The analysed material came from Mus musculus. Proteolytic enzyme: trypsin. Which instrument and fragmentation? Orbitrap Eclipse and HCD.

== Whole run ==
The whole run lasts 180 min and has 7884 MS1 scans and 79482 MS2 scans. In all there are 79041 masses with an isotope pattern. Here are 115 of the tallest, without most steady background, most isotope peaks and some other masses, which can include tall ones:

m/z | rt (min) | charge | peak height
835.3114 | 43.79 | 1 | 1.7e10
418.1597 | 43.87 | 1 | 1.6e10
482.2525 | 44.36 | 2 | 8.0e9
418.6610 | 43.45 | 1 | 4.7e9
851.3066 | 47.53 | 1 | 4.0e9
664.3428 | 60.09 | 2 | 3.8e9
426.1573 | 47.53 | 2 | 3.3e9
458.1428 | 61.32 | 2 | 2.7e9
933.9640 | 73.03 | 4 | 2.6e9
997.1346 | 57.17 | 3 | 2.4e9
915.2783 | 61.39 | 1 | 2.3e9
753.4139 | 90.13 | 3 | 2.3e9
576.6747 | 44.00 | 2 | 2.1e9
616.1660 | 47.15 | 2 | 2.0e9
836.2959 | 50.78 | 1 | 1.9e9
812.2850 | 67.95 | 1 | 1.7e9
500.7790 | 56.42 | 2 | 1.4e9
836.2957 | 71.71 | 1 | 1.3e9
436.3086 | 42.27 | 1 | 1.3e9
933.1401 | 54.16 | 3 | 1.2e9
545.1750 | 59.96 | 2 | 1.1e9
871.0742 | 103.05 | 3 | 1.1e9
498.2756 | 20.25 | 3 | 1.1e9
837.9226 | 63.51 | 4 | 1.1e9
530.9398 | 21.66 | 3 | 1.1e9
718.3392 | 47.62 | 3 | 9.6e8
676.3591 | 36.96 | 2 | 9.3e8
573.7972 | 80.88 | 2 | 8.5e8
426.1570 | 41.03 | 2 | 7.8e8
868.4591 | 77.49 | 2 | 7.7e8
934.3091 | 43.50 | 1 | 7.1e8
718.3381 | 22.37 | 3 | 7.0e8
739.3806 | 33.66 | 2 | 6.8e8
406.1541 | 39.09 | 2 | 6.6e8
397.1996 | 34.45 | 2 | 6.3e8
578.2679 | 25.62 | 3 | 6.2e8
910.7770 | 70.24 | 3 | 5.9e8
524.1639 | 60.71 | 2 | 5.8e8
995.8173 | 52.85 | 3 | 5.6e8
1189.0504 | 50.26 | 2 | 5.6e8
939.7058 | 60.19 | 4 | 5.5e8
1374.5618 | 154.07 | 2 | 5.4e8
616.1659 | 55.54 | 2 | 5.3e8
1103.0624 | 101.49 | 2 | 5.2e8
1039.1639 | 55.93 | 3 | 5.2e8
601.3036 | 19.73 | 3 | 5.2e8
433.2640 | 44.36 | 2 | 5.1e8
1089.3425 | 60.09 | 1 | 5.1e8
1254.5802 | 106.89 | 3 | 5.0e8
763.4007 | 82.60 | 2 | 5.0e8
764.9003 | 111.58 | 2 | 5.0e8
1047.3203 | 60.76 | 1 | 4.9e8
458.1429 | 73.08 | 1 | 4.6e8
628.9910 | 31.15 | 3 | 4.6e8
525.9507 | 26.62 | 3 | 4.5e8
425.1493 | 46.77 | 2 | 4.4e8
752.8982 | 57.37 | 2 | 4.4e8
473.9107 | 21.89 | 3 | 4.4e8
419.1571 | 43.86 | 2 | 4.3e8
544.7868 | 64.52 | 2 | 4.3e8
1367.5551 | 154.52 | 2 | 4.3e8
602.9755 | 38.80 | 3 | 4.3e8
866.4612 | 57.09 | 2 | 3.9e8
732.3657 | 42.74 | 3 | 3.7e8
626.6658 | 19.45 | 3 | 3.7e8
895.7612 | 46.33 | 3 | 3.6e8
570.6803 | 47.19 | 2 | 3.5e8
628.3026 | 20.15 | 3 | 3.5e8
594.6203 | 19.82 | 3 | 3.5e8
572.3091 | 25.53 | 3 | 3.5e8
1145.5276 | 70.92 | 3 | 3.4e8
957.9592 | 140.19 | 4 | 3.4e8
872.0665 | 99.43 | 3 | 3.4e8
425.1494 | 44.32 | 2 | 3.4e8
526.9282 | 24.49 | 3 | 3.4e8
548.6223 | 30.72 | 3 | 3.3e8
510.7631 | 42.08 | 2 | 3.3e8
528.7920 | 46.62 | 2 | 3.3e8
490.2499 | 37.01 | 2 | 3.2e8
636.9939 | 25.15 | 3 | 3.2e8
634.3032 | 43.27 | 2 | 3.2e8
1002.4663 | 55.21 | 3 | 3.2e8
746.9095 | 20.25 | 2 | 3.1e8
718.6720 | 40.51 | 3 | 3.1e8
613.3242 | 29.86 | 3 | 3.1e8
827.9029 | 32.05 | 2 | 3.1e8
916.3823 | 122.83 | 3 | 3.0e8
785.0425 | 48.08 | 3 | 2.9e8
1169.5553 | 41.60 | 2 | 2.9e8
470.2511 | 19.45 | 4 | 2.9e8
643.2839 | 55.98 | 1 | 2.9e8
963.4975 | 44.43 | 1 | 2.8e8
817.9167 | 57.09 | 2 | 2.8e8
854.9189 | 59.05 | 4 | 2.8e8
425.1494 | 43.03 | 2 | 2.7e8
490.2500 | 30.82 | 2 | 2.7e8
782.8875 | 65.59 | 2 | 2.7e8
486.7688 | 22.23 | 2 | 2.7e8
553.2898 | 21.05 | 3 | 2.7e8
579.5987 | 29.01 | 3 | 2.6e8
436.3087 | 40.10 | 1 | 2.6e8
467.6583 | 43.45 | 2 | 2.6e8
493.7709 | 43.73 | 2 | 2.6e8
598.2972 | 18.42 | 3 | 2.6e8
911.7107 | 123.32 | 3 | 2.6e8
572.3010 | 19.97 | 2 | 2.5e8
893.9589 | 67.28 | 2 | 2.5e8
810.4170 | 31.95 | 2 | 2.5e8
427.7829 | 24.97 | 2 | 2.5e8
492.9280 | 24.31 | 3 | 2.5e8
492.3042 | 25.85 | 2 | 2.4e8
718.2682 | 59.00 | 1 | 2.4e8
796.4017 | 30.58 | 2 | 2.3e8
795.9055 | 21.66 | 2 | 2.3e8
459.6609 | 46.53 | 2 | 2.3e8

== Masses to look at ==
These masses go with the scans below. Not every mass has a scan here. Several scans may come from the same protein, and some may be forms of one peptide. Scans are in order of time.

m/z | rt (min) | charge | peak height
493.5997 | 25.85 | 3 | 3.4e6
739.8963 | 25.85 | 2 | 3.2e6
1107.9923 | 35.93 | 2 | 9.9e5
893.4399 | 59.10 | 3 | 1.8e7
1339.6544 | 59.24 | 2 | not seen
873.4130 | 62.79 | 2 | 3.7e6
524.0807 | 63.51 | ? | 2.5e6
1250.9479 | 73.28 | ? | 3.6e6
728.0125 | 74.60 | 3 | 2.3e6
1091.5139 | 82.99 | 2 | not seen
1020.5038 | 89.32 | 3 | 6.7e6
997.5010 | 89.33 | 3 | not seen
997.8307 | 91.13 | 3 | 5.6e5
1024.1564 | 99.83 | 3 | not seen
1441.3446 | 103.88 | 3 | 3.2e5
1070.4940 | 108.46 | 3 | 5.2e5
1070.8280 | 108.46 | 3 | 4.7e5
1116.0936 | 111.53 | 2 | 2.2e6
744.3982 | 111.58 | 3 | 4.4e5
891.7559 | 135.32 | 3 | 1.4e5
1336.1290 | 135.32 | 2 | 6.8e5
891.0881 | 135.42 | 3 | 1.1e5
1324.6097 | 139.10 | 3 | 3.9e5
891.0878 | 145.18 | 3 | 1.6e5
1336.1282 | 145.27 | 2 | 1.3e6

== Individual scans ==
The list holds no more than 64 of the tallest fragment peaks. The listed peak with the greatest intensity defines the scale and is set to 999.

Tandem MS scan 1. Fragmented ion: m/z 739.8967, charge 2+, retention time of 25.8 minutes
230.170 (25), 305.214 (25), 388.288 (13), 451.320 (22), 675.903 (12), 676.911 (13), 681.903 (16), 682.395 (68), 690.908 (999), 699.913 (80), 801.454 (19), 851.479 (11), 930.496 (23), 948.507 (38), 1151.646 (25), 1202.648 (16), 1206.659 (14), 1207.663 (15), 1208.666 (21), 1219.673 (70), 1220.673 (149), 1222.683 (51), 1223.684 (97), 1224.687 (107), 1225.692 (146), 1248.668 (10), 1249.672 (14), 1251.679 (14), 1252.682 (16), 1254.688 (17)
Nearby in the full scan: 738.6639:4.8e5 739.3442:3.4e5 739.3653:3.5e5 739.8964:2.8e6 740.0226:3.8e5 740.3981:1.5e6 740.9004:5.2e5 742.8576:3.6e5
Fragment matches:
451.320: y1 +K(tmtpro)
851.479: y5
801.454: b5-98
930.496: b6-98
690.908: parent-98^2
305.214: intact tag
Candidate peptides:
  (tmtpro)-S(ph)RAAEEK(tmtpro): very high

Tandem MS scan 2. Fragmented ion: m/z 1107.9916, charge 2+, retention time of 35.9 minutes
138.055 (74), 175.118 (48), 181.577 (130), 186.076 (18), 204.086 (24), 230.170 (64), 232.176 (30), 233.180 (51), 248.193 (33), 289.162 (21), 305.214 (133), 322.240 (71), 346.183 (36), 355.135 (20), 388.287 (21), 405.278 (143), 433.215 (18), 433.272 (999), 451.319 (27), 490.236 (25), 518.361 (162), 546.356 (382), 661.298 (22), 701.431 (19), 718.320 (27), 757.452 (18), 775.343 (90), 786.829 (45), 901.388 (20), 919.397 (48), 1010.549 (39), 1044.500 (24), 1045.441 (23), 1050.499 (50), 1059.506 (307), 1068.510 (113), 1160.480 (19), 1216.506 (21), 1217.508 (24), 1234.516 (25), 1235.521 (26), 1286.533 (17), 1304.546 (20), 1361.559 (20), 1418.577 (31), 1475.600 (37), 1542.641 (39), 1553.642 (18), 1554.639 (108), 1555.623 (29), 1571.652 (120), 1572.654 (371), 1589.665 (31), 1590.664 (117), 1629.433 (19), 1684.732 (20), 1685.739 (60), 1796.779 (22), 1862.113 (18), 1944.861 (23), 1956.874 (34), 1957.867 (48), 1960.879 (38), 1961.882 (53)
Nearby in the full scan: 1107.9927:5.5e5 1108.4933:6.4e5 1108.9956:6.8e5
Fragment matches:
175.118: y1 +R
289.162: y3 +GG
346.183: y4 +G
433.215: y5 +S
490.236: y6 +G
661.298: y9 +GGG
718.320: y10 +G
775.343: y11 +G
919.397: y13 +GS
1234.516: y18
433.272: b1 +(tmtpro)-Q
546.356: b2 +I
757.452: b5 +PGG
901.388: y13-18
1045.441: y15-18
1216.506: y18-18
1571.652: y23-98
1684.732: y24-98
405.278: a1
518.361: a2
305.214: intact tag
1217.508: y18-18+i
1235.521: y18+i
Candidate peptides:
  (tmtpro)-QIPGGGS(ph)GGGGSGSGGGGGGSGGGR: moderate
  (tmtpro)-QIPGGGSGGGGS(ph)GSGGGGGGSGGGR: very low
Same sequence; the site is what is uncertain.

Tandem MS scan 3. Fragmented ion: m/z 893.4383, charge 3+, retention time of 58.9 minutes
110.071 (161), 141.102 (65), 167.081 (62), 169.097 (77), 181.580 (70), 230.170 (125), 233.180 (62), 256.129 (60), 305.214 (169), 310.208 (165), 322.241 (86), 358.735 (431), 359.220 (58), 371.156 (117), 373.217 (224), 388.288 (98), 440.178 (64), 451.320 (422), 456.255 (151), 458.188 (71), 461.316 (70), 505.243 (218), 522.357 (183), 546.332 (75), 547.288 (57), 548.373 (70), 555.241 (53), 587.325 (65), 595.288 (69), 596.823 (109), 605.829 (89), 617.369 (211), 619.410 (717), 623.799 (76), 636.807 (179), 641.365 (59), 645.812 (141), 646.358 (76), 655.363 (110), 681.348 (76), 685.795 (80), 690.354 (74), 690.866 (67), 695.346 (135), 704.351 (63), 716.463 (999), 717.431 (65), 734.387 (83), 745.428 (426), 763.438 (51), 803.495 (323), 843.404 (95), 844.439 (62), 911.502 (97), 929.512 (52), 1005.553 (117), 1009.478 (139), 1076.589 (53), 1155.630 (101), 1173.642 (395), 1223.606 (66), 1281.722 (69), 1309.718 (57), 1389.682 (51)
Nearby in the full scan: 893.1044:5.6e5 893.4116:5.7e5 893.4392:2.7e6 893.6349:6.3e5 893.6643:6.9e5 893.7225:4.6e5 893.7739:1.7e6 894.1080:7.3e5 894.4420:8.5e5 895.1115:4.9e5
Fragment matches:
451.320: y1 +K(tmtpro)
522.357: y2 +A
619.410: y3 +P
310.208: y3^2
716.463: y4 +P
358.735: y4^2
803.495: y5 +S
1005.553: y7 +SD
1076.589: y8 +A
1173.642: y9 +P
587.325: y9^2
461.316: b1 +(tmtpro)-R
843.404: b4 +SS(ph)Q
1155.630: y9-18
617.369: b3-98
745.428: b4-98
373.217: b4-98^2
1009.478: b6-98
505.243: b6-98^2
704.351: b10-98^2
141.102: int(PA-28)
169.097: int(PA)
256.129: int(PAS)
371.156: int(PASD)
458.188: int(PASDS)
555.241: int(PASDSP)
305.214: intact tag
Candidate peptides:
  (tmtpro)-RSS(ph)QPS(ph)PTTVPASDSPPAK(tmtpro): low
  (tmtpro)-RS(ph)SQPS(ph)PTTVPASDSPPAK(tmtpro): low
Same sequence; the site is what is uncertain.

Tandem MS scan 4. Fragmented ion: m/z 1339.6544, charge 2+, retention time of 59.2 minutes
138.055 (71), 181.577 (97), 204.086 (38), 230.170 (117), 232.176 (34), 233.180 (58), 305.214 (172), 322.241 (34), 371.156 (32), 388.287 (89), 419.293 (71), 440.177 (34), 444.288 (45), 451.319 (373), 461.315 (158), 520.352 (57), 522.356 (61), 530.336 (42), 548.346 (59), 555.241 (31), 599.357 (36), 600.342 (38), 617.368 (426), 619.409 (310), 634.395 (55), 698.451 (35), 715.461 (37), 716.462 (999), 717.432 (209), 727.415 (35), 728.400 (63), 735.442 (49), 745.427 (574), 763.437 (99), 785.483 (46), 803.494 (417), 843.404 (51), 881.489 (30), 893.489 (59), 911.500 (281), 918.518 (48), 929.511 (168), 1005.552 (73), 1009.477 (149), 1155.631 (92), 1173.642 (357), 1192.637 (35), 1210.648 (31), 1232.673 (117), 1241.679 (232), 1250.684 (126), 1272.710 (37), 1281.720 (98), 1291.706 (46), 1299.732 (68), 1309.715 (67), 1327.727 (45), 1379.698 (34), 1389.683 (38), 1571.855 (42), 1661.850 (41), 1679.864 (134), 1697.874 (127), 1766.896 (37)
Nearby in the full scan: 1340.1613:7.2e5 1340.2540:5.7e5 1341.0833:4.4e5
Fragment matches:
451.319: y1 +K(tmtpro)
522.356: y2 +A
619.409: y3 +P
716.462: y4 +P
803.494: y5 +S
918.518: y6 +D
1005.552: y7 +S
1173.642: y9 +PA
1272.710: y10 +V
1571.855: y13 +PTT
461.315: b1 +(tmtpro)-R
548.346: b2 +S
843.404: b4 +S(ph)Q
698.451: y4-18
785.483: y5-18
1155.631: y9-18
530.336: b2-18
617.368: b3-98
745.427: b4-98
1009.477: b6-98
520.352: a2
371.156: int(PASD)
555.241: int(PASDSP)
305.214: intact tag
Candidate peptides:
  (tmtpro)-RSS(ph)QPS(ph)PTTVPASDSPPAK(tmtpro): low
  (tmtpro)-RSSQPS(ph)PTT(ph)VPASDSPPAK(tmtpro): very low
  (tmtpro)-RSS(ph)QPSPTT(ph)VPASDSPPAK(tmtpro): very low
  (tmtpro)-RSSQPS(ph)PT(ph)TVPASDSPPAK(tmtpro): very low
Same sequence; the site is what is uncertain.

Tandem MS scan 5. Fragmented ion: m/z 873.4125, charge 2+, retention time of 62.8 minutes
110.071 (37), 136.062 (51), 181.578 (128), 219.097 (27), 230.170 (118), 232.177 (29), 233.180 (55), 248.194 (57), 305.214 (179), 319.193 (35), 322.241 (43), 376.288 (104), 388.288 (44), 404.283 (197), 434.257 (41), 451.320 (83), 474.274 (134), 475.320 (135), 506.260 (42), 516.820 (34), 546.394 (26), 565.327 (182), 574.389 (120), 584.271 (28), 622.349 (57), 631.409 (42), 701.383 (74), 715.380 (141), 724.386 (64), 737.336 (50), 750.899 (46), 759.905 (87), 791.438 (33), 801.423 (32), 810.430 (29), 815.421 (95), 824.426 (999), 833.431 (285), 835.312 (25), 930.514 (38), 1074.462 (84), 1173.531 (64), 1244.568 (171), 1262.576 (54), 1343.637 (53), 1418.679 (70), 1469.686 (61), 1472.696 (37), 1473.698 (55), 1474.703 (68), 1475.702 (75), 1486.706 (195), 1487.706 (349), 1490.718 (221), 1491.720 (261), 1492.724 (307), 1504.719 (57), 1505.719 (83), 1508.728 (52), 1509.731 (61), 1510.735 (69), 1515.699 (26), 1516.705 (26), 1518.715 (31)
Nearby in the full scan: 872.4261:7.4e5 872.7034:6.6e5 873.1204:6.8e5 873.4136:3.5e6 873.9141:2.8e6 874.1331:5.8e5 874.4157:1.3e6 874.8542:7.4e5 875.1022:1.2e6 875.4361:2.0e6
Fragment matches:
219.097: y2 +AE
404.283: b1 +(tmtpro)-V
475.320: b2 +A
574.389: b3 +V
631.409: b4 +G
791.438: b5 +C(cam)
474.274: b6^2 +R
1074.462: y10-98
1173.531: y11-98
1244.568: y12-98
930.514: b6-17
565.327: b8-98^2
622.349: b9-98^2
1509.731: b11-18
715.380: b11-98^2
750.899: b12-98^2
376.288: a1
546.394: a3
824.426: parent-98^2
305.214: intact tag
1510.735: b11-18+i
Candidate peptides:
  (tmtpro)-VAVGC(cam)RLS(ph)NGEAE: very high

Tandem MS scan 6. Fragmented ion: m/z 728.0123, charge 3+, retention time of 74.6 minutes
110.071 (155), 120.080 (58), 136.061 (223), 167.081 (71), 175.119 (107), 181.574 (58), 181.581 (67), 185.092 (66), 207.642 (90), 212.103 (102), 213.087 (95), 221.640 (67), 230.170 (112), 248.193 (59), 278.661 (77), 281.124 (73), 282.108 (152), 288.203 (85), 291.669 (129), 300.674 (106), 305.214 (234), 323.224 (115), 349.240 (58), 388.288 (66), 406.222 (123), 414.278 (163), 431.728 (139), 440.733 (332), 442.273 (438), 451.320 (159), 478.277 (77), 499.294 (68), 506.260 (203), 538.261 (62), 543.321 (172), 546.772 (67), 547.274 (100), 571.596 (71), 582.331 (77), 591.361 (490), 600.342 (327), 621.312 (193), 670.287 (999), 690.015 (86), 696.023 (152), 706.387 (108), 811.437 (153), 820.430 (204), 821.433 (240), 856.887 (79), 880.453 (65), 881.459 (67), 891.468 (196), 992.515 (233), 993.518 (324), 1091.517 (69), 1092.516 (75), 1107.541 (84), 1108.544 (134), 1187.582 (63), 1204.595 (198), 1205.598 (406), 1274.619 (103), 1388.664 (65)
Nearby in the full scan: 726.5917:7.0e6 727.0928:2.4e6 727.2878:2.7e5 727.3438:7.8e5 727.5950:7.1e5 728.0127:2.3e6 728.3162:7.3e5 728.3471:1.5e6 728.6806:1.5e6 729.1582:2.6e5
Fragment matches:
288.203: y2 +RL
591.361: y5 +GFV
706.387: y6 +D
820.430: y7 +N
891.468: y8 +A
992.515: y9 +T
1107.541: y10 +D
1204.595: y11 +P
442.273: b1 +(tmtpro)-H
221.640: b1^2
543.321: b2 +T
600.342: b3 +G
300.674: b3^2
811.437: b5 +PN
406.222: b5^2
582.331: b3-18
291.669: b3-18^2
880.453: b6-98
440.733: b6-98^2
546.772: b8-98^2
414.278: a1
1091.517: parent^2
185.092: int(PD-28)
212.103: int(PN)
213.087: int(PD)
110.071: immonium H
120.080: immonium F
305.214: intact tag
881.459: b6-98+i
Candidate peptides:
  (tmtpro)-HTGPNS(ph)PDTANDGFVRL: very high

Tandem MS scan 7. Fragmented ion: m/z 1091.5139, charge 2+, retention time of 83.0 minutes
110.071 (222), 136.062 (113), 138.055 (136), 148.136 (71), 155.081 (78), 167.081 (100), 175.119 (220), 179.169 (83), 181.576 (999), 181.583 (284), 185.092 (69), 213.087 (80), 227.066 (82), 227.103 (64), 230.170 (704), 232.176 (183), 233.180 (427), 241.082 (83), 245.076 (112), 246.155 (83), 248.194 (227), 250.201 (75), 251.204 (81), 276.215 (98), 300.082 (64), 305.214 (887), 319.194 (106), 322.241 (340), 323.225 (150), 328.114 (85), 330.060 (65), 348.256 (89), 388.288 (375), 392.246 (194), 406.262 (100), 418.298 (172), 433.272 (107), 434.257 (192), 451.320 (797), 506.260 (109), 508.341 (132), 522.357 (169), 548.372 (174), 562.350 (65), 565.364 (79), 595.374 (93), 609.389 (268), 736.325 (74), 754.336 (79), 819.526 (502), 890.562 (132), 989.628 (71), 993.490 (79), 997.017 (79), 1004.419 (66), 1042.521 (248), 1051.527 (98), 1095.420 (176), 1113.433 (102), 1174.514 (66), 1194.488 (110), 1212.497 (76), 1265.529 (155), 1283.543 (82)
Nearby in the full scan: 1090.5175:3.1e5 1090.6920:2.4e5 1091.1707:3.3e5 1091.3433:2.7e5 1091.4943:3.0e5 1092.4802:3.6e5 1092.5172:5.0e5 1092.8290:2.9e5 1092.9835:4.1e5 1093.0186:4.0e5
Fragment matches:
451.320: y1 +K(tmtpro)
522.357: y2 +A
609.389: y3 +S
819.526: y5 +PL
890.562: y6 +A
989.628: y7 +V
392.246: b1 +(tmtpro)-S
736.325: b4-98
1095.420: b7-98
1194.488: b8-98
1265.529: b9-98
1042.521: parent-98^2
305.214: intact tag
Candidate peptides:
  (tmtpro)-SC(cam)S(ph)DDEDVAPLSAK(tmtpro): high

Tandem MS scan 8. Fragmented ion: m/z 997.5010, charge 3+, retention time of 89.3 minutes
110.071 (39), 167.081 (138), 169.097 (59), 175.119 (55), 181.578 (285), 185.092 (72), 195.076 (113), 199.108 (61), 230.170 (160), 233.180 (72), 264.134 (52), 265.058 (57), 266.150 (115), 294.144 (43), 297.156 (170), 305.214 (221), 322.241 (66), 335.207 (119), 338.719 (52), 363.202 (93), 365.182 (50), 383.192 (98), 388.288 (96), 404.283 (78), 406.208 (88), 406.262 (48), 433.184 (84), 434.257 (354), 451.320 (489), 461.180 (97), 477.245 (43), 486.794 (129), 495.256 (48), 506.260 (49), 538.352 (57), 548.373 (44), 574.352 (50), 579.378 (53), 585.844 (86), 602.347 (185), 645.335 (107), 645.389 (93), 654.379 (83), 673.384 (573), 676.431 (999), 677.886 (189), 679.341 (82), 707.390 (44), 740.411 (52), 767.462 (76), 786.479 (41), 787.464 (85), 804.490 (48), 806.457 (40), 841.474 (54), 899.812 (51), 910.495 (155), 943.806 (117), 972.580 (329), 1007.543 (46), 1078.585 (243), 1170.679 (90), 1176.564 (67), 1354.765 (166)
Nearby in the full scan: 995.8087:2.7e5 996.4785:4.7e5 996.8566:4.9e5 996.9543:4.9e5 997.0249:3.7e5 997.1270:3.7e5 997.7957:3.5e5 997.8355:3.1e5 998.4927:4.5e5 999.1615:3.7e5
Fragment matches:
451.320: y1 +K(tmtpro)
579.378: y2 +Q
676.431: y3 +P
338.719: y3^2
804.490: y4 +Q
972.580: y6 +PA
486.794: y6^2
1170.679: y8 +PT
585.844: y8^2
1354.765: y10 +PS
677.886: y10^2
434.257: b1 +(tmtpro)-E
602.347: b3 +PA
673.384: b4 +A
841.474: b6 +PA
1176.564: b9 +S(ph)PA
786.479: y4-18
787.464: y4-17
910.495: b7-98
1007.543: b8-98
1078.585: b9-98
406.262: a1
574.352: a3
645.389: a4
167.081: int(PS-18)
169.097: int(PA)
185.092: int(PS)
199.108: int(PT)
265.058: int(S(ph)P)
266.150: int(PAP)
297.156: int(PAQ)
383.192: int(PSPT)
461.180: int(PS(ph)PV)
495.256: int(PTPAQ)
305.214: intact tag
Candidate peptides:
  (tmtpro)-EPAAPAS(ph)PAPS(ph)PVPSPTPAQPQK(tmtpro): very high

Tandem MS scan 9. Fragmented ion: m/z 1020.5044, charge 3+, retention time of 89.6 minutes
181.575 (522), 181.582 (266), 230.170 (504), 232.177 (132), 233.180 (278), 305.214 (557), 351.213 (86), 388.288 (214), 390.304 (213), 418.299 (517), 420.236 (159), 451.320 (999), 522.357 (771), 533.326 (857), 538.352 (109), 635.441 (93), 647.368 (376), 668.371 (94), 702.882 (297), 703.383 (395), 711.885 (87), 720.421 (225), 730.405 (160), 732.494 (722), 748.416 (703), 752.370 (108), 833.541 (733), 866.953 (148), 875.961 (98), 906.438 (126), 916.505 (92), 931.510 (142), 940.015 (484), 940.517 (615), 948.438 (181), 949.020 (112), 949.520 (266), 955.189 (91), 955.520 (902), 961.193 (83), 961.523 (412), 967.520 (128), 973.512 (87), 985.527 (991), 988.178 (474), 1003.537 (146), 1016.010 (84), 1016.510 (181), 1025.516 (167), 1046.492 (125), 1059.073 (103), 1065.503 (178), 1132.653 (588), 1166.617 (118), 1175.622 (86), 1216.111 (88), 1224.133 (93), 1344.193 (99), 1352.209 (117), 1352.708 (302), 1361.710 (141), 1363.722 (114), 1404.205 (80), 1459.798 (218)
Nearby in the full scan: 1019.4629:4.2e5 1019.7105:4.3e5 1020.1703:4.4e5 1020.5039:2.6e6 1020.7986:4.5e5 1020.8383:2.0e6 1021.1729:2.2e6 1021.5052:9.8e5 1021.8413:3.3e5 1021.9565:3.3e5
Fragment matches:
451.320: y1 +K(tmtpro)
522.357: y2 +A
635.441: y3 +I
732.494: y4 +P
833.541: y5 +T
1132.653: y8 +PSD
418.299: b1 +(tmtpro)-L
533.326: b2 +D
647.368: b3 +N
748.416: b4 +T
916.505: b6 +PA
940.015: y15-98^2
730.405: b4-18
985.527: b7-98
1065.503: b7-18
668.371: b10-98^2
711.885: b11-98^2
390.304: a1
720.421: a4
351.213: int(PPR)
305.214: intact tag
940.517: y15-98^2+i
Candidate peptides:
  (tmtpro)-LDNTPAS(ph)PPRSPT(ph)EPSDTPIAK(tmtpro): low
  (tmtpro)-LDNTPAS(ph)PPRS(ph)PTEPSDTPIAK(tmtpro): low
  (tmtpro)-LDNTPASPPRS(ph)PT(ph)EPSDTPIAK(tmtpro): very low
Same sequence; the site is what is uncertain.

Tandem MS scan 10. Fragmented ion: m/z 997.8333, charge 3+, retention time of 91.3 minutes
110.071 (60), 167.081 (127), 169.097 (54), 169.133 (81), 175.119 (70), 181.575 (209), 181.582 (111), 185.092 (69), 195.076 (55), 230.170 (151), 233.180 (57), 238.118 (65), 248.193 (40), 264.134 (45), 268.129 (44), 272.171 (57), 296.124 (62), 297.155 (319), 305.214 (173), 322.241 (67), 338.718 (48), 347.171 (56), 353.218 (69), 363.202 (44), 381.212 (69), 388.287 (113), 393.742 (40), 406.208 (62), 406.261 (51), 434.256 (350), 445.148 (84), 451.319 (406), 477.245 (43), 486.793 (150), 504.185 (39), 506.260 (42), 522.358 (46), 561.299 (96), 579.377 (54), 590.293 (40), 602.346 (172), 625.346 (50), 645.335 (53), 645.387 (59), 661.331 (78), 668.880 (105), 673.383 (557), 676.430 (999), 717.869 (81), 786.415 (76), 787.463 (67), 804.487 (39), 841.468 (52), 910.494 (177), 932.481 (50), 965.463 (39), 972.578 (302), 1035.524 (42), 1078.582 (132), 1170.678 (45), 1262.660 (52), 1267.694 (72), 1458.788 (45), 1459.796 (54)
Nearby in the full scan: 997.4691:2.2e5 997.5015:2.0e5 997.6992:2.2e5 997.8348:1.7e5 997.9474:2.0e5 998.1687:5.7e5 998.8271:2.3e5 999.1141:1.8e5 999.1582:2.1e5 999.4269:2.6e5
Fragment matches:
451.319: y1 +K(tmtpro)
579.377: y2 +Q
676.430: y3 +P
338.718: y3^2
804.487: y4 +Q
972.578: y6 +PA
486.793: y6^2
1170.678: y8 +PT
717.869: y10^2 +PS(ph)
434.256: b1 +(tmtpro)-E
602.346: b3 +PA
673.383: b4 +A
841.468: b6 +PA
787.463: y4-17
668.880: y10-98^2
910.494: b7-98
1078.582: b9-98
1262.660: b11-98
1458.788: b13-98
406.261: a1
645.387: a4
167.081: int(PS-18)
169.097: int(PA)
185.092: int(PS)
297.155: int(PAQ)
381.212: int(PSPV)
504.185: int(PAS(ph)PA)
305.214: intact tag
1459.796: b13-98+i
Candidate peptides:
  (tmtpro)-EPAAPAS(ph)PAPSPVPS(ph)PTPAQPQK(tmtpro) picked at isotope +1: high

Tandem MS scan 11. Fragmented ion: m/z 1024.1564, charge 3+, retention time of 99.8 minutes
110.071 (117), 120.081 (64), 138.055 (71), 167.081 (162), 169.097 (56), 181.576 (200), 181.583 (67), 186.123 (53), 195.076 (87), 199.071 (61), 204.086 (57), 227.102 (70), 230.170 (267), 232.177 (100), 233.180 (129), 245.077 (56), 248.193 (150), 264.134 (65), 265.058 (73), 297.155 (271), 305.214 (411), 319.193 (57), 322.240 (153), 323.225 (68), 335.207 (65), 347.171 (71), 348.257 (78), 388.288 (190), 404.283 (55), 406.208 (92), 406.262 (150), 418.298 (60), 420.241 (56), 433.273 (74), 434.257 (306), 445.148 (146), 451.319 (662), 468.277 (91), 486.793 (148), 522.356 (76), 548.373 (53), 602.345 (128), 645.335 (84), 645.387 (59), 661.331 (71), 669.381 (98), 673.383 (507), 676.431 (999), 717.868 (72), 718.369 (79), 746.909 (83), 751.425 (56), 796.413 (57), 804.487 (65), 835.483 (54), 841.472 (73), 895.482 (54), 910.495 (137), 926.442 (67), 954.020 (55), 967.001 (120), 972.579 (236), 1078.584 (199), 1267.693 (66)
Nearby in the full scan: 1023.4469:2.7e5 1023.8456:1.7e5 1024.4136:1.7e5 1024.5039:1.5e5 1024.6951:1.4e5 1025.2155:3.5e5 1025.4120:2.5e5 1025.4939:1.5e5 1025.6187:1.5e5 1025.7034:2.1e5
Relative to scan 8, this peptide measures about 79.97 Da heavier. The peaks in common include that scan's b3, b4, b6, y1, y3, y4, y6 and y6^2. Moved by the same mass, divided by the ion's charge: that scan's y10^2 to 717.868.
Fragment matches:
451.319: y1 +K(tmtpro)
676.431: y3 +PQ
804.487: y4 +Q
972.579: y6 +PA
486.793: y6^2
717.868: y10^2
434.257: b1 +(tmtpro)-E
602.345: b3 +PA
673.383: b4 +A
841.472: b6 +PA
910.495: b7-98
1078.584: b9-98
406.262: a1
645.387: a4
169.097: int(PA)
265.058: int(S(ph)P)
297.155: int(PAQ)
305.214: intact tag
718.369: y10^2+i
Candidate peptides:
  (tmtpro)-EPAAPAS(ph)PAPS(ph)PVPS(ph)PTPAQPQK(tmtpro): low
  (tmtpro)-EPAAPAS(ph)PAPS(ph)PVPSPT(ph)PAQPQK(tmtpro): low
Same sequence; the site is what is uncertain.

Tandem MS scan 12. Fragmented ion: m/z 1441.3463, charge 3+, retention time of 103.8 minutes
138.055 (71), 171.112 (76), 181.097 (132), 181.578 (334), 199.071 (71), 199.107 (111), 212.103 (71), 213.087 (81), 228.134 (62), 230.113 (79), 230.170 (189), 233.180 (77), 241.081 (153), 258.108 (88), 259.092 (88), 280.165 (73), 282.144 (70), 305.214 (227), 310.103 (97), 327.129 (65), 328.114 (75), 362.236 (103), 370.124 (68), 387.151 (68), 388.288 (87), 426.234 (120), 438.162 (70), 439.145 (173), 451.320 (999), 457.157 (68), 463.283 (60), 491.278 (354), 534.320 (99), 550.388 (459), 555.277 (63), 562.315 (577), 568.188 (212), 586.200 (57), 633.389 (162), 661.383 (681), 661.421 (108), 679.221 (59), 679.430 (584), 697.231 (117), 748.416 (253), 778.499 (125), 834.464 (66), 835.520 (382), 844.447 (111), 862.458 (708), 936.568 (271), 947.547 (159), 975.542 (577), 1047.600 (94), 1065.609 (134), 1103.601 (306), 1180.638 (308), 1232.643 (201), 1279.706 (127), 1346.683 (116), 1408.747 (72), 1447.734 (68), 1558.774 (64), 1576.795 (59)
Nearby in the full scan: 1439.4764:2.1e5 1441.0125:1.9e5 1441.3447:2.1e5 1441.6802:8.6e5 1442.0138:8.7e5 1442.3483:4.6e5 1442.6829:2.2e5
Fragment matches:
451.320: y1 +K(tmtpro)
550.388: y2 +V
679.430: y3 +E
778.499: y4 +V
835.520: y5 +G
936.568: y6 +T
1065.609: y7 +E
1180.638: y8 +D
1279.706: y9 +V
1408.747: y10 +E
362.236: b1 +(tmtpro)-G
491.278: b2 +E
562.315: b3 +A
661.383: b4 +V
748.416: b5 +S
862.458: b6 +N
975.542: b7 +I
1103.601: b8 +Q
1232.643: b9 +E
1346.683: b10 +N
1447.734: b11 +T
661.421: y3-18
1047.600: y7-18
844.447: b6-18
1558.774: b12-17
463.283: a2
534.320: a3
633.389: a4
834.464: a6
947.547: a7
171.112: int(AV)
181.097: int(PT-18)
199.107: int(PT)
212.103: int(TQ-18)
228.134: int(NI)
230.113: int(TQ)
241.081: int(EE-18)
258.108: int(QE)
259.092: int(EE)
387.151: int(QEE)
426.234: int(PTVQ)
555.277: int(PTVQE)
305.214: intact tag
Candidate peptides:
  (tmtpro)-GEAVSNIQENTQT(ph)PTVQEESEEEEVDETGVEVK(tmtpro): moderate
  (tmtpro)-GEAVSNIQENTQTPTVQEES(ph)EEEEVDETGVEVK(tmtpro): very low
  (tmtpro)-GEAVSNIQENTQTPT(ph)VQEESEEEEVDETGVEVK(tmtpro): very low
Same sequence; the site is what is uncertain.

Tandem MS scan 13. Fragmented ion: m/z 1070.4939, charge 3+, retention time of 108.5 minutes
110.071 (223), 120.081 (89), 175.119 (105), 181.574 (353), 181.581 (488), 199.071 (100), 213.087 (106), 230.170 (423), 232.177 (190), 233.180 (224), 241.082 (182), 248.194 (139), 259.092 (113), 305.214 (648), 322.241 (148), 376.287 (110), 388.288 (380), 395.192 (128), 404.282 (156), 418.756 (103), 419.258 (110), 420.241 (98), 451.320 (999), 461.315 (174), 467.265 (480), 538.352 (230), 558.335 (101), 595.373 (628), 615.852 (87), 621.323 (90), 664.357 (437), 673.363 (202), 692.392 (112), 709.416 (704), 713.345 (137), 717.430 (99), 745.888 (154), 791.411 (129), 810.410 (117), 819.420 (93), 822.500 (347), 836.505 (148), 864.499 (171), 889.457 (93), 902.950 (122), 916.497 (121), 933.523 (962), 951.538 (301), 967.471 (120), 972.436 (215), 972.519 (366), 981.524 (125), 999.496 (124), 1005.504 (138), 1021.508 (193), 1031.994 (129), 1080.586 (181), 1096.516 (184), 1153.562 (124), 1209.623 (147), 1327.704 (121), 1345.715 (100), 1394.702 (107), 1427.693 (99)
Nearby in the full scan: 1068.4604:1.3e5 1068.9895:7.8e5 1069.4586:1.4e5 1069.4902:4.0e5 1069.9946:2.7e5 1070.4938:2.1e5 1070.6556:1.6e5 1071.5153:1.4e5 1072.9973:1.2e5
Fragment matches:
451.320: y1 +K(tmtpro)
538.352: y2 +S
595.373: y3 +G
709.416: y4 +N
822.500: y5 +L
951.538: y6 +E
1080.586: y7 +E
1209.623: y8 +E
1394.702: y10 +GQ
461.315: b1 +(tmtpro)-R
717.430: b3 +QQ
864.499: b4 +F
621.323: b7^2 +S(ph)PL
692.392: y4-17
933.523: b5-98
467.265: b5-98^2
615.852: b8-98^2
1345.715: b9-98
673.363: b9-98^2
713.345: b9-18^2
836.505: a4
241.082: int(EE-18)
259.092: int(EE)
120.081: immonium F
305.214: intact tag
Candidate peptides:
  (tmtpro)-RQQFS(ph)PLSDY(ph)EGQEEELNGSK(tmtpro): high

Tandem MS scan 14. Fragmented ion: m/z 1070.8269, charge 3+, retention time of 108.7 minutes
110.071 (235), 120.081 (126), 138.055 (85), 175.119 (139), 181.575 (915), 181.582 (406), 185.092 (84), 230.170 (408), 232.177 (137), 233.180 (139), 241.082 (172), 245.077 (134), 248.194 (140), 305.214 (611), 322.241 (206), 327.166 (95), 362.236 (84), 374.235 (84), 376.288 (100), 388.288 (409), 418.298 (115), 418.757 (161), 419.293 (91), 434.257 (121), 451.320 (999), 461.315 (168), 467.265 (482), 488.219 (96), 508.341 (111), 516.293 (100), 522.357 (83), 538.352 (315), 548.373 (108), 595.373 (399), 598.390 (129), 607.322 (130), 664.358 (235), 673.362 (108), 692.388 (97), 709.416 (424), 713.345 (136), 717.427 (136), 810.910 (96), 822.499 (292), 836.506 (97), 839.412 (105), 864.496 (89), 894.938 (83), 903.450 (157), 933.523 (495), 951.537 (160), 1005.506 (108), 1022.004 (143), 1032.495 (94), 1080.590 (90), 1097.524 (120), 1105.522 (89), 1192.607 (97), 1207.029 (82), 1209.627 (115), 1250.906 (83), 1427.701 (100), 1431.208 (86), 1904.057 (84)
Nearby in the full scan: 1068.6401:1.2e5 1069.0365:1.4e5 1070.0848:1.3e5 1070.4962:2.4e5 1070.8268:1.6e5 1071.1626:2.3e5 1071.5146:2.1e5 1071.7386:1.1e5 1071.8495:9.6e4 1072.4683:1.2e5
Fragment matches:
451.320: y1 +K(tmtpro)
538.352: y2 +S
595.373: y3 +G
709.416: y4 +N
822.499: y5 +L
951.537: y6 +E
1080.590: y7 +E
1209.627: y8 +E
461.315: b1 +(tmtpro)-R
717.427: b3 +QQ
864.496: b4 +F
692.388: y4-17
1192.607: y8-17
933.523: b5-98
467.265: b5-98^2
713.345: b9-98^2
836.506: a4
120.081: immonium F
305.214: intact tag
Candidate peptides:
  (tmtpro)-RQQFS(ph)PLS(ph)DYEGQEEELNGSK(tmtpro) picked at isotope +1: moderate
  (tmtpro)-RQQFS(ph)PLSDY(ph)EGQEEELNGSK(tmtpro) picked at isotope +1: very low
Same sequence; the site is what is uncertain.

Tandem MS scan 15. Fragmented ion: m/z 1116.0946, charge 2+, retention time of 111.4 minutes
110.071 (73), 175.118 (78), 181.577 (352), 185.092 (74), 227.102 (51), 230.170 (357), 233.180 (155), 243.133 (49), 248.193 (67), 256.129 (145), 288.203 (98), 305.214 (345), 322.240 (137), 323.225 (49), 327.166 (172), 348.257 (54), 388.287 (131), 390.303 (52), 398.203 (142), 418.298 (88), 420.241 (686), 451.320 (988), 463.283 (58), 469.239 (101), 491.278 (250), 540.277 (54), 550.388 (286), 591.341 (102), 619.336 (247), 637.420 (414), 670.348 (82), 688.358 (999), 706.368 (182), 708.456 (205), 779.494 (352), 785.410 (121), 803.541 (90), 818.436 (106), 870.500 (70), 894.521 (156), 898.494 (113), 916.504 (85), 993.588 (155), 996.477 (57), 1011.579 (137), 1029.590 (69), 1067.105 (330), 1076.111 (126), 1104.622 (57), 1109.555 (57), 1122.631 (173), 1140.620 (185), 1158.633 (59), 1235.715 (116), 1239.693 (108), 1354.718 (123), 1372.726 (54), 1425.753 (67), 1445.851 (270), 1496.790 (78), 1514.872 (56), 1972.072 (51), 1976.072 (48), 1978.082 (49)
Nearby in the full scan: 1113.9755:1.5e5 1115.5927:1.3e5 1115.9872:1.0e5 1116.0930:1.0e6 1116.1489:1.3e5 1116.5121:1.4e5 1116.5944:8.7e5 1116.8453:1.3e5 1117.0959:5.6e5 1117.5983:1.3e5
Fragment matches:
451.320: y1 +K(tmtpro)
550.388: y2 +V
637.420: y3 +S
708.456: y4 +A
779.494: y5 +A
894.521: y6 +D
993.588: y7 +V
1122.631: y8 +E
1235.715: y9 +L
1445.851: y11 +PL
420.241: b1 +(tmtpro)-D
491.278: b2 +A
619.336: b3 +Q
996.477: b6 +S(ph)PL
1109.555: b7 +L
1104.622: y8-18
1514.872: y12-98
688.358: b4-98
785.410: b5-98
898.494: b6-98
1011.579: b7-98
1140.620: b8-98
1239.693: b9-98
1354.718: b10-98
1425.753: b11-98
1496.790: b12-98
463.283: a2
591.341: a3
1067.105: parent-98^2
243.133: int(LE)
305.214: intact tag
Candidate peptides:
  (tmtpro)-DAQS(ph)PLLEVDAASVK(tmtpro): very high

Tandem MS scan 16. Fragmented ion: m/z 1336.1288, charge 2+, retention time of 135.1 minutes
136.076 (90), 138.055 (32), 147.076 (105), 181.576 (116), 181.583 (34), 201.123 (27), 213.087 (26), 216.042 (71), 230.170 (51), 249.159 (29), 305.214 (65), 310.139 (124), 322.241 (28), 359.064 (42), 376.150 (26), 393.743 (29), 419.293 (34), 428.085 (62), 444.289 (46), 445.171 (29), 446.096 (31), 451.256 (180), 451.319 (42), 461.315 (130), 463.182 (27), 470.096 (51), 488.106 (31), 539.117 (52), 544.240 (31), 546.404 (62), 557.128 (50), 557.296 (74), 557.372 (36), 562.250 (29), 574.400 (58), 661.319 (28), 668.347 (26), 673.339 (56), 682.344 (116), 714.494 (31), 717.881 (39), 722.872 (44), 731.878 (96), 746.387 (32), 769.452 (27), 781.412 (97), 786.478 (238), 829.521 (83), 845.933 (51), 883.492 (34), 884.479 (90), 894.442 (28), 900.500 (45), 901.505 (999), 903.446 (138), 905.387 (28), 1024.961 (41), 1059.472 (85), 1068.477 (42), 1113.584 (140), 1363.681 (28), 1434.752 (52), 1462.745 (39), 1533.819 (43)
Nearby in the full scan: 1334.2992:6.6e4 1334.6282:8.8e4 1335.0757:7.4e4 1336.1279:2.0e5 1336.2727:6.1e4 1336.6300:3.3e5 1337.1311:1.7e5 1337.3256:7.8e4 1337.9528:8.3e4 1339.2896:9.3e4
Fragment matches:
147.076: y1 +Q
310.139: y2 +Y
461.315: b1 +(tmtpro)-R
574.400: b2 +I
786.478: b4 +PD
901.505: b5 +D
1113.584: b7 +PD
1363.681: b9 +YS
682.344: b9^2
1462.745: b10 +V
731.878: b10^2
781.412: b11^2 +V
845.933: b12^2 +E
903.446: b13^2 +D
1024.961: b14^2 +Y(ph)
1068.477: b15^2 +S
557.372: b2-17
769.452: b4-17
883.492: b5-18
884.479: b5-17
673.339: b9-18^2
722.872: b10-18^2
894.442: b13-18^2
1059.472: b15-18^2
546.404: a2
1434.752: a10
201.123: int(SL)
213.087: int(PD)
359.064: int(DY(ph))
376.150: int(PDY)
428.085: int(DY(ph)S-18)
446.096: int(DY(ph)S)
463.182: int(PDYS)
470.096: int(EDY(ph)-18)
488.106: int(EDY(ph))
562.250: int(PDYSV)
661.319: int(PDYSVV)
136.076: immonium Y
216.042: immonium Y(ph)
305.214: intact tag
Candidate peptides:
  (tmtpro)-RIPDDPDYSVVEDY(ph)SLLYQ: high
  (tmtpro)-RIPDDPDYSVVEDYS(ph)LLYQ: very low
Same sequence; the site is what is uncertain.

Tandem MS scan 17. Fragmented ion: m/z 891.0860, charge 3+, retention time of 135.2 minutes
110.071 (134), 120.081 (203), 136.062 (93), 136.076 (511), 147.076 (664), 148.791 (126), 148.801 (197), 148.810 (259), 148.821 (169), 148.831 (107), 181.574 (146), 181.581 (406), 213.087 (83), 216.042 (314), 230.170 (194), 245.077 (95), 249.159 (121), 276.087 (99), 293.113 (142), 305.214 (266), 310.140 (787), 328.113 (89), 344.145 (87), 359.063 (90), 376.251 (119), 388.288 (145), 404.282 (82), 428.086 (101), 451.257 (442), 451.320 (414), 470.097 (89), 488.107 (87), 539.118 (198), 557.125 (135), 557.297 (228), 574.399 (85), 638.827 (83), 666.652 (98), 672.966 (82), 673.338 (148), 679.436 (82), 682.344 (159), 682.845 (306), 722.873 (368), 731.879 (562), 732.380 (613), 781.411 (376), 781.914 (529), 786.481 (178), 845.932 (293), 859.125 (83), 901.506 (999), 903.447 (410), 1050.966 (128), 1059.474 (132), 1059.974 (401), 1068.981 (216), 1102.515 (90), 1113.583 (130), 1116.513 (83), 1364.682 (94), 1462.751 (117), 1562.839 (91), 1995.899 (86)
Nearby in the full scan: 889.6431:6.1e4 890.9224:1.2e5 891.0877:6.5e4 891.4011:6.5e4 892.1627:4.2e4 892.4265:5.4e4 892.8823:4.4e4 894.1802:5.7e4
Same neutral mass as scan 16, in a different charge state and at about the same time. Recurring here: that scan's b9^2, b10, b10^2, b11^2, b12^2, b13^2, y1 and y2.
Fragment matches:
147.076: y1 +Q
310.140: y2 +Y
574.399: b2 +(tmtpro)-RI
786.481: b4 +PD
901.506: b5 +D
451.257: b5^2
1113.583: b7 +PD
557.297: b7^2
638.827: b8^2 +Y
682.344: b9^2 +S
1462.751: b10 +V
731.879: b10^2
781.411: b11^2 +V
845.932: b12^2 +E
903.447: b13^2 +D
293.113: y2-17
673.338: b9-18^2
722.873: b10-18^2
1059.474: b15-18^2
1116.513: b16-17^2
213.087: int(PD)
245.077: int(ED)
328.113: int(PDD)
344.145: int(VED)
359.063: int(DY(ph))
470.097: int(EDY(ph)-18)
488.107: int(EDY(ph))
136.076: immonium Y
216.042: immonium Y(ph)
305.214: intact tag
732.380: b10^2+i
781.914: b11^2+i
Candidate peptides:
  (tmtpro)-RIPDDPDYSVVEDY(ph)SLLYQ: moderate
  (tmtpro)-RIPDDPDYSVVEDYS(ph)LLYQ: very low
Same sequence; the site is what is uncertain.

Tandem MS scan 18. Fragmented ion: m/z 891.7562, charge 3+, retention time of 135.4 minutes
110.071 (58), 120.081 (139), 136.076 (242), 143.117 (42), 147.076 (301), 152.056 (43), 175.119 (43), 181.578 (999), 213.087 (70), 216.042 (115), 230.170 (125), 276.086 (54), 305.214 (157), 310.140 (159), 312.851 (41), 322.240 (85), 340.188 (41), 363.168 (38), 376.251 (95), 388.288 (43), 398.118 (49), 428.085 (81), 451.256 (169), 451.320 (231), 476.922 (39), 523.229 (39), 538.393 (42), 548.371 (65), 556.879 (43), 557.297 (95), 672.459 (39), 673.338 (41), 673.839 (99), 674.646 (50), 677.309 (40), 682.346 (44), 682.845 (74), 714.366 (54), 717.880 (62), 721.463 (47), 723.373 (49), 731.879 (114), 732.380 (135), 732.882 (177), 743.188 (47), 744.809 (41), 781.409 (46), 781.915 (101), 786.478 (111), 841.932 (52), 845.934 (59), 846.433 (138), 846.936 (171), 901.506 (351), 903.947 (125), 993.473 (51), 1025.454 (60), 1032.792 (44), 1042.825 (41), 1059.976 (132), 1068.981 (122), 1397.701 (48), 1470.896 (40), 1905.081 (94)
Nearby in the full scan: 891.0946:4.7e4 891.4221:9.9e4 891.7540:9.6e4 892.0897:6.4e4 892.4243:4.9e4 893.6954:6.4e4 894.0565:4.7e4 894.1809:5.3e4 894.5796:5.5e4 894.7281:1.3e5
Fragment matches:
147.076: y1 +Q
310.140: y2 +Y
786.478: b4
901.506: b5 +D
451.256: b5^2
557.297: b7^2 +PD
682.346: b9^2 +YS
731.879: b10^2 +V
781.409: b11^2 +V
845.934: b12^2 +E
673.338: b9-18^2
136.076: immonium Y
305.214: intact tag
673.839: b9-18^2+i
682.845: b9^2+i
732.380: b10^2+i
732.882: b10^2+2i
781.915: b11^2+i
846.433: b12^2+i
846.936: b12^2+2i
Candidate peptides:
  (tmtpro)-RIPDDPDYSVVEDYS(ph)LLYQ picked at isotope +2: low
  (tmtpro)-RIPDDPDYSVVEDY(ph)SLLYQ picked at isotope +2: low
Same sequence; the site is what is uncertain.

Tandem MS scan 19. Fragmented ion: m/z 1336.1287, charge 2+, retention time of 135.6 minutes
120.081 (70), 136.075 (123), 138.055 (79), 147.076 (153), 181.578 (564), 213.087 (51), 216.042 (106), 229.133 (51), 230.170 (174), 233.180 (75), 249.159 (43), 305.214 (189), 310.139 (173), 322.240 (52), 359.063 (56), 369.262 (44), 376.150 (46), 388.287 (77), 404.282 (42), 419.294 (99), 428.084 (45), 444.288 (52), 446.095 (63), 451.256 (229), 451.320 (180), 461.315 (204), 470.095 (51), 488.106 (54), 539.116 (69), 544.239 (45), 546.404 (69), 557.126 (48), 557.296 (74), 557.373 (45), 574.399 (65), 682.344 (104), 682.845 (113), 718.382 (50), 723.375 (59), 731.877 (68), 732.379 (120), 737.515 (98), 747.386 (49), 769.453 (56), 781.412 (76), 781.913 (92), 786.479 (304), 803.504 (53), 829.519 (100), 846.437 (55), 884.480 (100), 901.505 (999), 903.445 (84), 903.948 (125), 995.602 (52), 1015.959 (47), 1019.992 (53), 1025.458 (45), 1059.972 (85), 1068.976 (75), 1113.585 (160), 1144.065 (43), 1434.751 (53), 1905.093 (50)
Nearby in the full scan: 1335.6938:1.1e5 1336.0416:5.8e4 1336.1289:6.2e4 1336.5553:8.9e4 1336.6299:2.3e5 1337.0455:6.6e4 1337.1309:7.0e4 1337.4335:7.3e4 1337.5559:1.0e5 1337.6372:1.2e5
The same precursor as scan 16 and at about the same time. A modification may sit on another residue here, which would move the fragments between the two sites. Recurring here: that scan's b5, b7, b9^2, b10^2, b11^2, b13^2, y1 and y2.
Fragment matches:
147.076: y1 +Q
310.139: y2 +Y
461.315: b1 +(tmtpro)-R
574.399: b2 +I
786.479: b4 +PD
901.505: b5 +D
1113.585: b7 +PD
682.344: b9^2 +YS
731.877: b10^2 +V
781.412: b11^2 +V
903.445: b13^2 +ED
557.373: b2-17
769.453: b4-17
884.480: b5-17
1059.972: b15-17^2
546.404: a2
213.087: int(PD)
376.150: int(PDY)
428.084: int(DYS(ph)-18)
446.095: int(DYS(ph))
136.075: immonium Y
305.214: intact tag
682.845: b9^2+i
732.379: b10^2+i
781.913: b11^2+i
903.948: b13^2+i
Candidate peptides:
  (tmtpro)-RIPDDPDYSVVEDYS(ph)LLYQ: low
  (tmtpro)-RIPDDPDYSVVEDY(ph)SLLYQ: very low
Same sequence; the site is what is uncertain.

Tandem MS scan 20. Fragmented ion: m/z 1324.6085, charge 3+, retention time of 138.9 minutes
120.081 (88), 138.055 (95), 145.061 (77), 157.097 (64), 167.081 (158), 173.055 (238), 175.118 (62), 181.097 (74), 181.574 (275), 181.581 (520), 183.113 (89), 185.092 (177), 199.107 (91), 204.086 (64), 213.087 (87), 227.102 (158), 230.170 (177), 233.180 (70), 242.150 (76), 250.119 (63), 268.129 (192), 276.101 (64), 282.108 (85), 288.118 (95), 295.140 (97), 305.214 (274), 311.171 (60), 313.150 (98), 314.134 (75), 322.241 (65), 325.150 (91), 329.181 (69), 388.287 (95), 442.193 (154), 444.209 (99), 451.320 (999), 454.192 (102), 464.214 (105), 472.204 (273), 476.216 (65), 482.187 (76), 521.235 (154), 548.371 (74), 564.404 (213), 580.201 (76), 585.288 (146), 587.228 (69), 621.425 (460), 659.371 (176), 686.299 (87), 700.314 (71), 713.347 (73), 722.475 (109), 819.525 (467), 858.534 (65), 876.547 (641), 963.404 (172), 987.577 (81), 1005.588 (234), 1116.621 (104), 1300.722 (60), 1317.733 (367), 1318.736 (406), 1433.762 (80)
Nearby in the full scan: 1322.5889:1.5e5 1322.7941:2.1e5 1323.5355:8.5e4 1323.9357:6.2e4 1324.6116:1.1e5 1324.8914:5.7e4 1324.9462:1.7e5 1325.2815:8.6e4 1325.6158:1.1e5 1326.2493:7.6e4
Fragment matches: -
Candidate peptides: no confident match

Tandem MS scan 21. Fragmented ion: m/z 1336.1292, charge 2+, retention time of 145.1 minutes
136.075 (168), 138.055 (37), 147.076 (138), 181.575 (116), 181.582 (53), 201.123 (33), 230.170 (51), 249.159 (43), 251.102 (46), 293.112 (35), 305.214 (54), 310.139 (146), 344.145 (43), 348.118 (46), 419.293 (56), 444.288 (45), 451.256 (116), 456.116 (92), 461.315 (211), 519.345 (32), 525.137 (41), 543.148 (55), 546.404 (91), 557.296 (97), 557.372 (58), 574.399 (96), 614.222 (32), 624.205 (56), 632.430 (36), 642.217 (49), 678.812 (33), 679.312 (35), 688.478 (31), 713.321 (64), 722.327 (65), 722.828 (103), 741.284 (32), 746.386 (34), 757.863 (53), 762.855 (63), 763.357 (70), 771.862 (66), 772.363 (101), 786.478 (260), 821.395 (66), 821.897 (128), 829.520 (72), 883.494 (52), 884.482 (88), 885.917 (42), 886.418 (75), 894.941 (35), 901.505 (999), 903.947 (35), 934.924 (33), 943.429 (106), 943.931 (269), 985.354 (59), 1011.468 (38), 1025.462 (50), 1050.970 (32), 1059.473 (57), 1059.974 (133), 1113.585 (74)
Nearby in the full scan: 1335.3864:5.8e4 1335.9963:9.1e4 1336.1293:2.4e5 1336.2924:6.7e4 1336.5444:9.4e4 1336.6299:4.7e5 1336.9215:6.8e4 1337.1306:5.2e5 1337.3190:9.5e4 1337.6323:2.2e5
The same precursor as scan 16, but 10 min later. A modification may sit on another residue here, which would move the fragments between the two sites. Shared peaks include that scan's b1, b2, b4, b5, b7, y1 and y2.
Fragment matches:
147.076: y1 +Q
310.139: y2 +Y
461.315: b1 +(tmtpro)-R
574.399: b2 +I
786.478: b4 +PD
901.505: b5 +D
1113.585: b7 +PD
722.327: b9^2 +Y(ph)S
771.862: b10^2 +V
821.395: b11^2 +V
885.917: b12^2 +E
943.429: b13^2 +D
293.112: y2-17
557.372: b2-17
883.494: b5-18
884.482: b5-17
713.321: b9-18^2
762.855: b10-18^2
934.924: b13-17^2
1059.473: b15-18^2
1059.974: b15-17^2
546.404: a2
201.123: int(SL)
251.102: int(YS)
344.145: int(VED)
456.116: int(PDY(ph))
543.148: int(PDY(ph)S)
642.217: int(PDY(ph)SV)
741.284: int(PDY(ph)SVV)
136.075: immonium Y
305.214: intact tag
722.828: b9^2+i
763.357: b10-18^2+i
772.363: b10^2+i
821.897: b11^2+i
886.418: b12^2+i
Candidate peptides:
  (tmtpro)-RIPDDPDY(ph)SVVEDYSLLYQ: very high

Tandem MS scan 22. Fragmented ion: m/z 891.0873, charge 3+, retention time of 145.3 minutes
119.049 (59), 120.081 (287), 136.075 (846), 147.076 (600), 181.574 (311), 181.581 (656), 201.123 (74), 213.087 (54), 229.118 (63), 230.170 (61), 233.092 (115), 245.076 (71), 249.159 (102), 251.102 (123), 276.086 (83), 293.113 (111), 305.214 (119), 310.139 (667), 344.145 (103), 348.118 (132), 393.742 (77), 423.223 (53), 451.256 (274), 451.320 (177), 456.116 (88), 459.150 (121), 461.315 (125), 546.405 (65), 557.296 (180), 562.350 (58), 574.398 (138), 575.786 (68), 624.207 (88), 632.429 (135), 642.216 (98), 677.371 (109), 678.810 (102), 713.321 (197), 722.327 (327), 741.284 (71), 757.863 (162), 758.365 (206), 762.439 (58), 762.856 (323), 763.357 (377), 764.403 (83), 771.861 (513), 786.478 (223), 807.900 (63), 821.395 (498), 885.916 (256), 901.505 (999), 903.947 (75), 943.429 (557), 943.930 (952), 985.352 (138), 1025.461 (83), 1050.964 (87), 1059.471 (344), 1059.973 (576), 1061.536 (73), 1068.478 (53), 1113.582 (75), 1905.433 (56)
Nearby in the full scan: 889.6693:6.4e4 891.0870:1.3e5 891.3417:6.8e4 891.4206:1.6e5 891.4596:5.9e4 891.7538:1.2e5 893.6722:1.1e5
The same neutral mass as scan 16, at another charge, but 10 min later. A modification may sit on another residue here, which would move the fragments between the two sites. Recurring here: that scan's b1, b2, b4, b5, b7, b15^2, y1 and y2.
Fragment matches:
147.076: y1 +Q
310.139: y2 +Y
423.223: y3 +L
461.315: b1 +(tmtpro)-R
574.398: b2 +I
786.478: b4 +PD
393.742: b4^2
901.505: b5 +D
451.256: b5^2
1113.582: b7 +PD
557.296: b7^2
678.810: b8^2 +Y(ph)
722.327: b9^2 +S
771.861: b10^2 +V
821.395: b11^2 +V
885.916: b12^2 +E
943.429: b13^2 +D
1068.478: b15^2 +YS
293.113: y2-17
713.321: b9-18^2
762.856: b10-18^2
1059.471: b15-18^2
1059.973: b15-17^2
546.405: a2
201.123: int(SL)
213.087: int(PD)
229.118: int(VE)
233.092: int(YS-18)
245.076: int(ED)
251.102: int(YS)
344.145: int(VED)
456.116: int(PDY(ph))
642.216: int(PDY(ph)SV)
741.284: int(PDY(ph)SVV)
136.075: immonium Y
305.214: intact tag
763.357: b10-18^2+i
943.930: b13^2+i
Candidate peptides:
  (tmtpro)-RIPDDPDY(ph)SVVEDYSLLYQ: very high

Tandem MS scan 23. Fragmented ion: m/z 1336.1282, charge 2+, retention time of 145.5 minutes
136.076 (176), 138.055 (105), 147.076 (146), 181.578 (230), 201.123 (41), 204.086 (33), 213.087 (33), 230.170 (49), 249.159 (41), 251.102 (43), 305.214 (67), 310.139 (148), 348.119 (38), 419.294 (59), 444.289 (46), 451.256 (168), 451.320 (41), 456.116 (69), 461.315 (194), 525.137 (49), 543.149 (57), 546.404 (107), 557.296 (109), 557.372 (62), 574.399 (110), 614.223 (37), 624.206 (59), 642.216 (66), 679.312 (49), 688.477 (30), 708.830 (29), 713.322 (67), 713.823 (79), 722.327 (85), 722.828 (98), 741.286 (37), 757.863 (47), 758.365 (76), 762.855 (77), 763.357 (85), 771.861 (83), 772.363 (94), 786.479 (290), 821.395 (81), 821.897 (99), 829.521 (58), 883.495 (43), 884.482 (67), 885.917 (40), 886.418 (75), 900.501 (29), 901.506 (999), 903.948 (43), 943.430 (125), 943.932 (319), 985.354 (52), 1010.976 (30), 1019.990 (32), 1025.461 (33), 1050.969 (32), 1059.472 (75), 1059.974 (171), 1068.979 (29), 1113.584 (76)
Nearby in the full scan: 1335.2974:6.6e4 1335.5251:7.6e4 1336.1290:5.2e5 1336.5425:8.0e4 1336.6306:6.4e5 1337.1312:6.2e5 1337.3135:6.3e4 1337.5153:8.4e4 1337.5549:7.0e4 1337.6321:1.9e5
The same precursor as scan 16, but 10 min later. A modification may sit on another residue here, which would move the fragments between the two sites. Shared peaks include that scan's b1, b2, b4, b5, b7, y1 and y2.
Fragment matches:
147.076: y1 +Q
310.139: y2 +Y
461.315: b1 +(tmtpro)-R
574.399: b2 +I
786.479: b4 +PD
901.506: b5 +D
1113.584: b7 +PD
722.327: b9^2 +Y(ph)S
771.861: b10^2 +V
821.395: b11^2 +V
885.917: b12^2 +E
943.430: b13^2 +D
557.372: b2-17
883.495: b5-18
884.482: b5-17
713.322: b9-18^2
762.855: b10-18^2
1059.472: b15-18^2
1059.974: b15-17^2
546.404: a2
201.123: int(SL)
213.087: int(PD)
251.102: int(YS)
456.116: int(PDY(ph))
543.149: int(PDY(ph)S)
642.216: int(PDY(ph)SV)
741.286: int(PDY(ph)SVV)
136.076: immonium Y
305.214: intact tag
713.823: b9-18^2+i
722.828: b9^2+i
763.357: b10-18^2+i
772.363: b10^2+i
821.897: b11^2+i
886.418: b12^2+i
Candidate peptides:
  (tmtpro)-RIPDDPDY(ph)SVVEDYSLLYQ: high
  (tmtpro)-RIPDDPDYS(ph)VVEDYSLLYQ: very low
Same sequence; the site is what is uncertain.

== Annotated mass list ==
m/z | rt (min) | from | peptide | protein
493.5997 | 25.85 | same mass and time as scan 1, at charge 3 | (tmtpro)-S(ph)RAAEEK(tmtpro) | Map7d1
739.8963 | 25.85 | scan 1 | (tmtpro)-S(ph)RAAEEK(tmtpro) | Map7d1
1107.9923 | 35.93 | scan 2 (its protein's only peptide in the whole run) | (tmtpro)-QIPGGGS(ph)GGGGSGSGGGGGGSGGGR (site uncertain) | Srp68 (rests on one peptide)
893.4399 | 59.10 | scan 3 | (tmtpro)-RSS(ph)QPS(ph)PTTVPASDSPPAK(tmtpro) (site uncertain) | Map7d1
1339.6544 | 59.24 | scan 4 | (tmtpro)-RSS(ph)QPS(ph)PTTVPASDSPPAK(tmtpro) (site uncertain) | Map7d1
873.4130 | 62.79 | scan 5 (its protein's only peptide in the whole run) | (tmtpro)-VAVGC(cam)RLS(ph)NGEAE | Llgl2 (rests on one peptide)
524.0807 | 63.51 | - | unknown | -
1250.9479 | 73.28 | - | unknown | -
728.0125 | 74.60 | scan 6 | (tmtpro)-HTGPNS(ph)PDTANDGFVRL | Hnrnph1 (or a close relative)
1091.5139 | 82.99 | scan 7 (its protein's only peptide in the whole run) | (tmtpro)-SC(cam)S(ph)DDEDVAPLSAK(tmtpro) | Fam193a (rests on one peptide)
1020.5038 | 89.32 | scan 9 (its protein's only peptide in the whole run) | (tmtpro)-LDNTPAS(ph)PPRSPT(ph)EPSDTPIAK(tmtpro) (site uncertain) | Tacc2 (rests on one peptide)
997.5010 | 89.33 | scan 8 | (tmtpro)-EPAAPAS(ph)PAPS(ph)PVPSPTPAQPQK(tmtpro) | Map7d1
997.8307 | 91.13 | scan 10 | (tmtpro)-EPAAPAS(ph)PAPSPVPS(ph)PTPAQPQK(tmtpro) picked at isotope +1 | Map7d1
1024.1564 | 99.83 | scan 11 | (tmtpro)-EPAAPAS(ph)PAPS(ph)PVPS(ph)PTPAQPQK(tmtpro) (site uncertain) | Map7d1
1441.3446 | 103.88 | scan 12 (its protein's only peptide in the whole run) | (tmtpro)-GEAVSNIQENTQT(ph)PTVQEESEEEEVDETGVEVK(tmtpro) (site uncertain) | Naca (rests on one peptide)
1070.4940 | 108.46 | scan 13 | (tmtpro)-RQQFS(ph)PLSDY(ph)EGQEEELNGSK(tmtpro) | Tasor
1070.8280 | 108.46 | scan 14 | (tmtpro)-RQQFS(ph)PLS(ph)DYEGQEEELNGSK(tmtpro) picked at isotope +1 (site uncertain) | Tasor
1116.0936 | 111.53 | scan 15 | (tmtpro)-DAQS(ph)PLLEVDAASVK(tmtpro) | Tasor
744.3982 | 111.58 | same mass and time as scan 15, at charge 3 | (tmtpro)-DAQS(ph)PLLEVDAASVK(tmtpro) | Tasor
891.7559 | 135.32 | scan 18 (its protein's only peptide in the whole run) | (tmtpro)-RIPDDPDYSVVEDYS(ph)LLYQ picked at isotope +2 (site uncertain) | Pstpip2 (rests on one peptide)
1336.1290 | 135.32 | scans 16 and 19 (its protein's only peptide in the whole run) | (tmtpro)-RIPDDPDYSVVEDY(ph)SLLYQ (site uncertain) | Pstpip2 (rests on one peptide)
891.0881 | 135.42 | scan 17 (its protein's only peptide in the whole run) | (tmtpro)-RIPDDPDYSVVEDY(ph)SLLYQ (site uncertain) | Pstpip2 (rests on one peptide)
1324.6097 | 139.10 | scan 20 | unknown | -
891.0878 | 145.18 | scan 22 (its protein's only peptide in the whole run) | (tmtpro)-RIPDDPDY(ph)SVVEDYSLLYQ | Pstpip2 (rests on one peptide)
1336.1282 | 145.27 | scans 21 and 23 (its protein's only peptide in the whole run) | (tmtpro)-RIPDDPDY(ph)SVVEDYSLLYQ | Pstpip2 (rests on one peptide)

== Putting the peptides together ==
- Scans 1, 3, 4, 8, 10 and 11: 3 peptides of MAP7 domain-containing protein 1 (Map7d1, A2AJI0). These scans cover residues 113-131 and 531-560 of its 846 residues.
- Scans 13, 14 and 15: 2 peptides of Protein TASOR (Tasor, Q69ZR9). These scans cover residues 624-644 and 833-847 of its 1610 residues.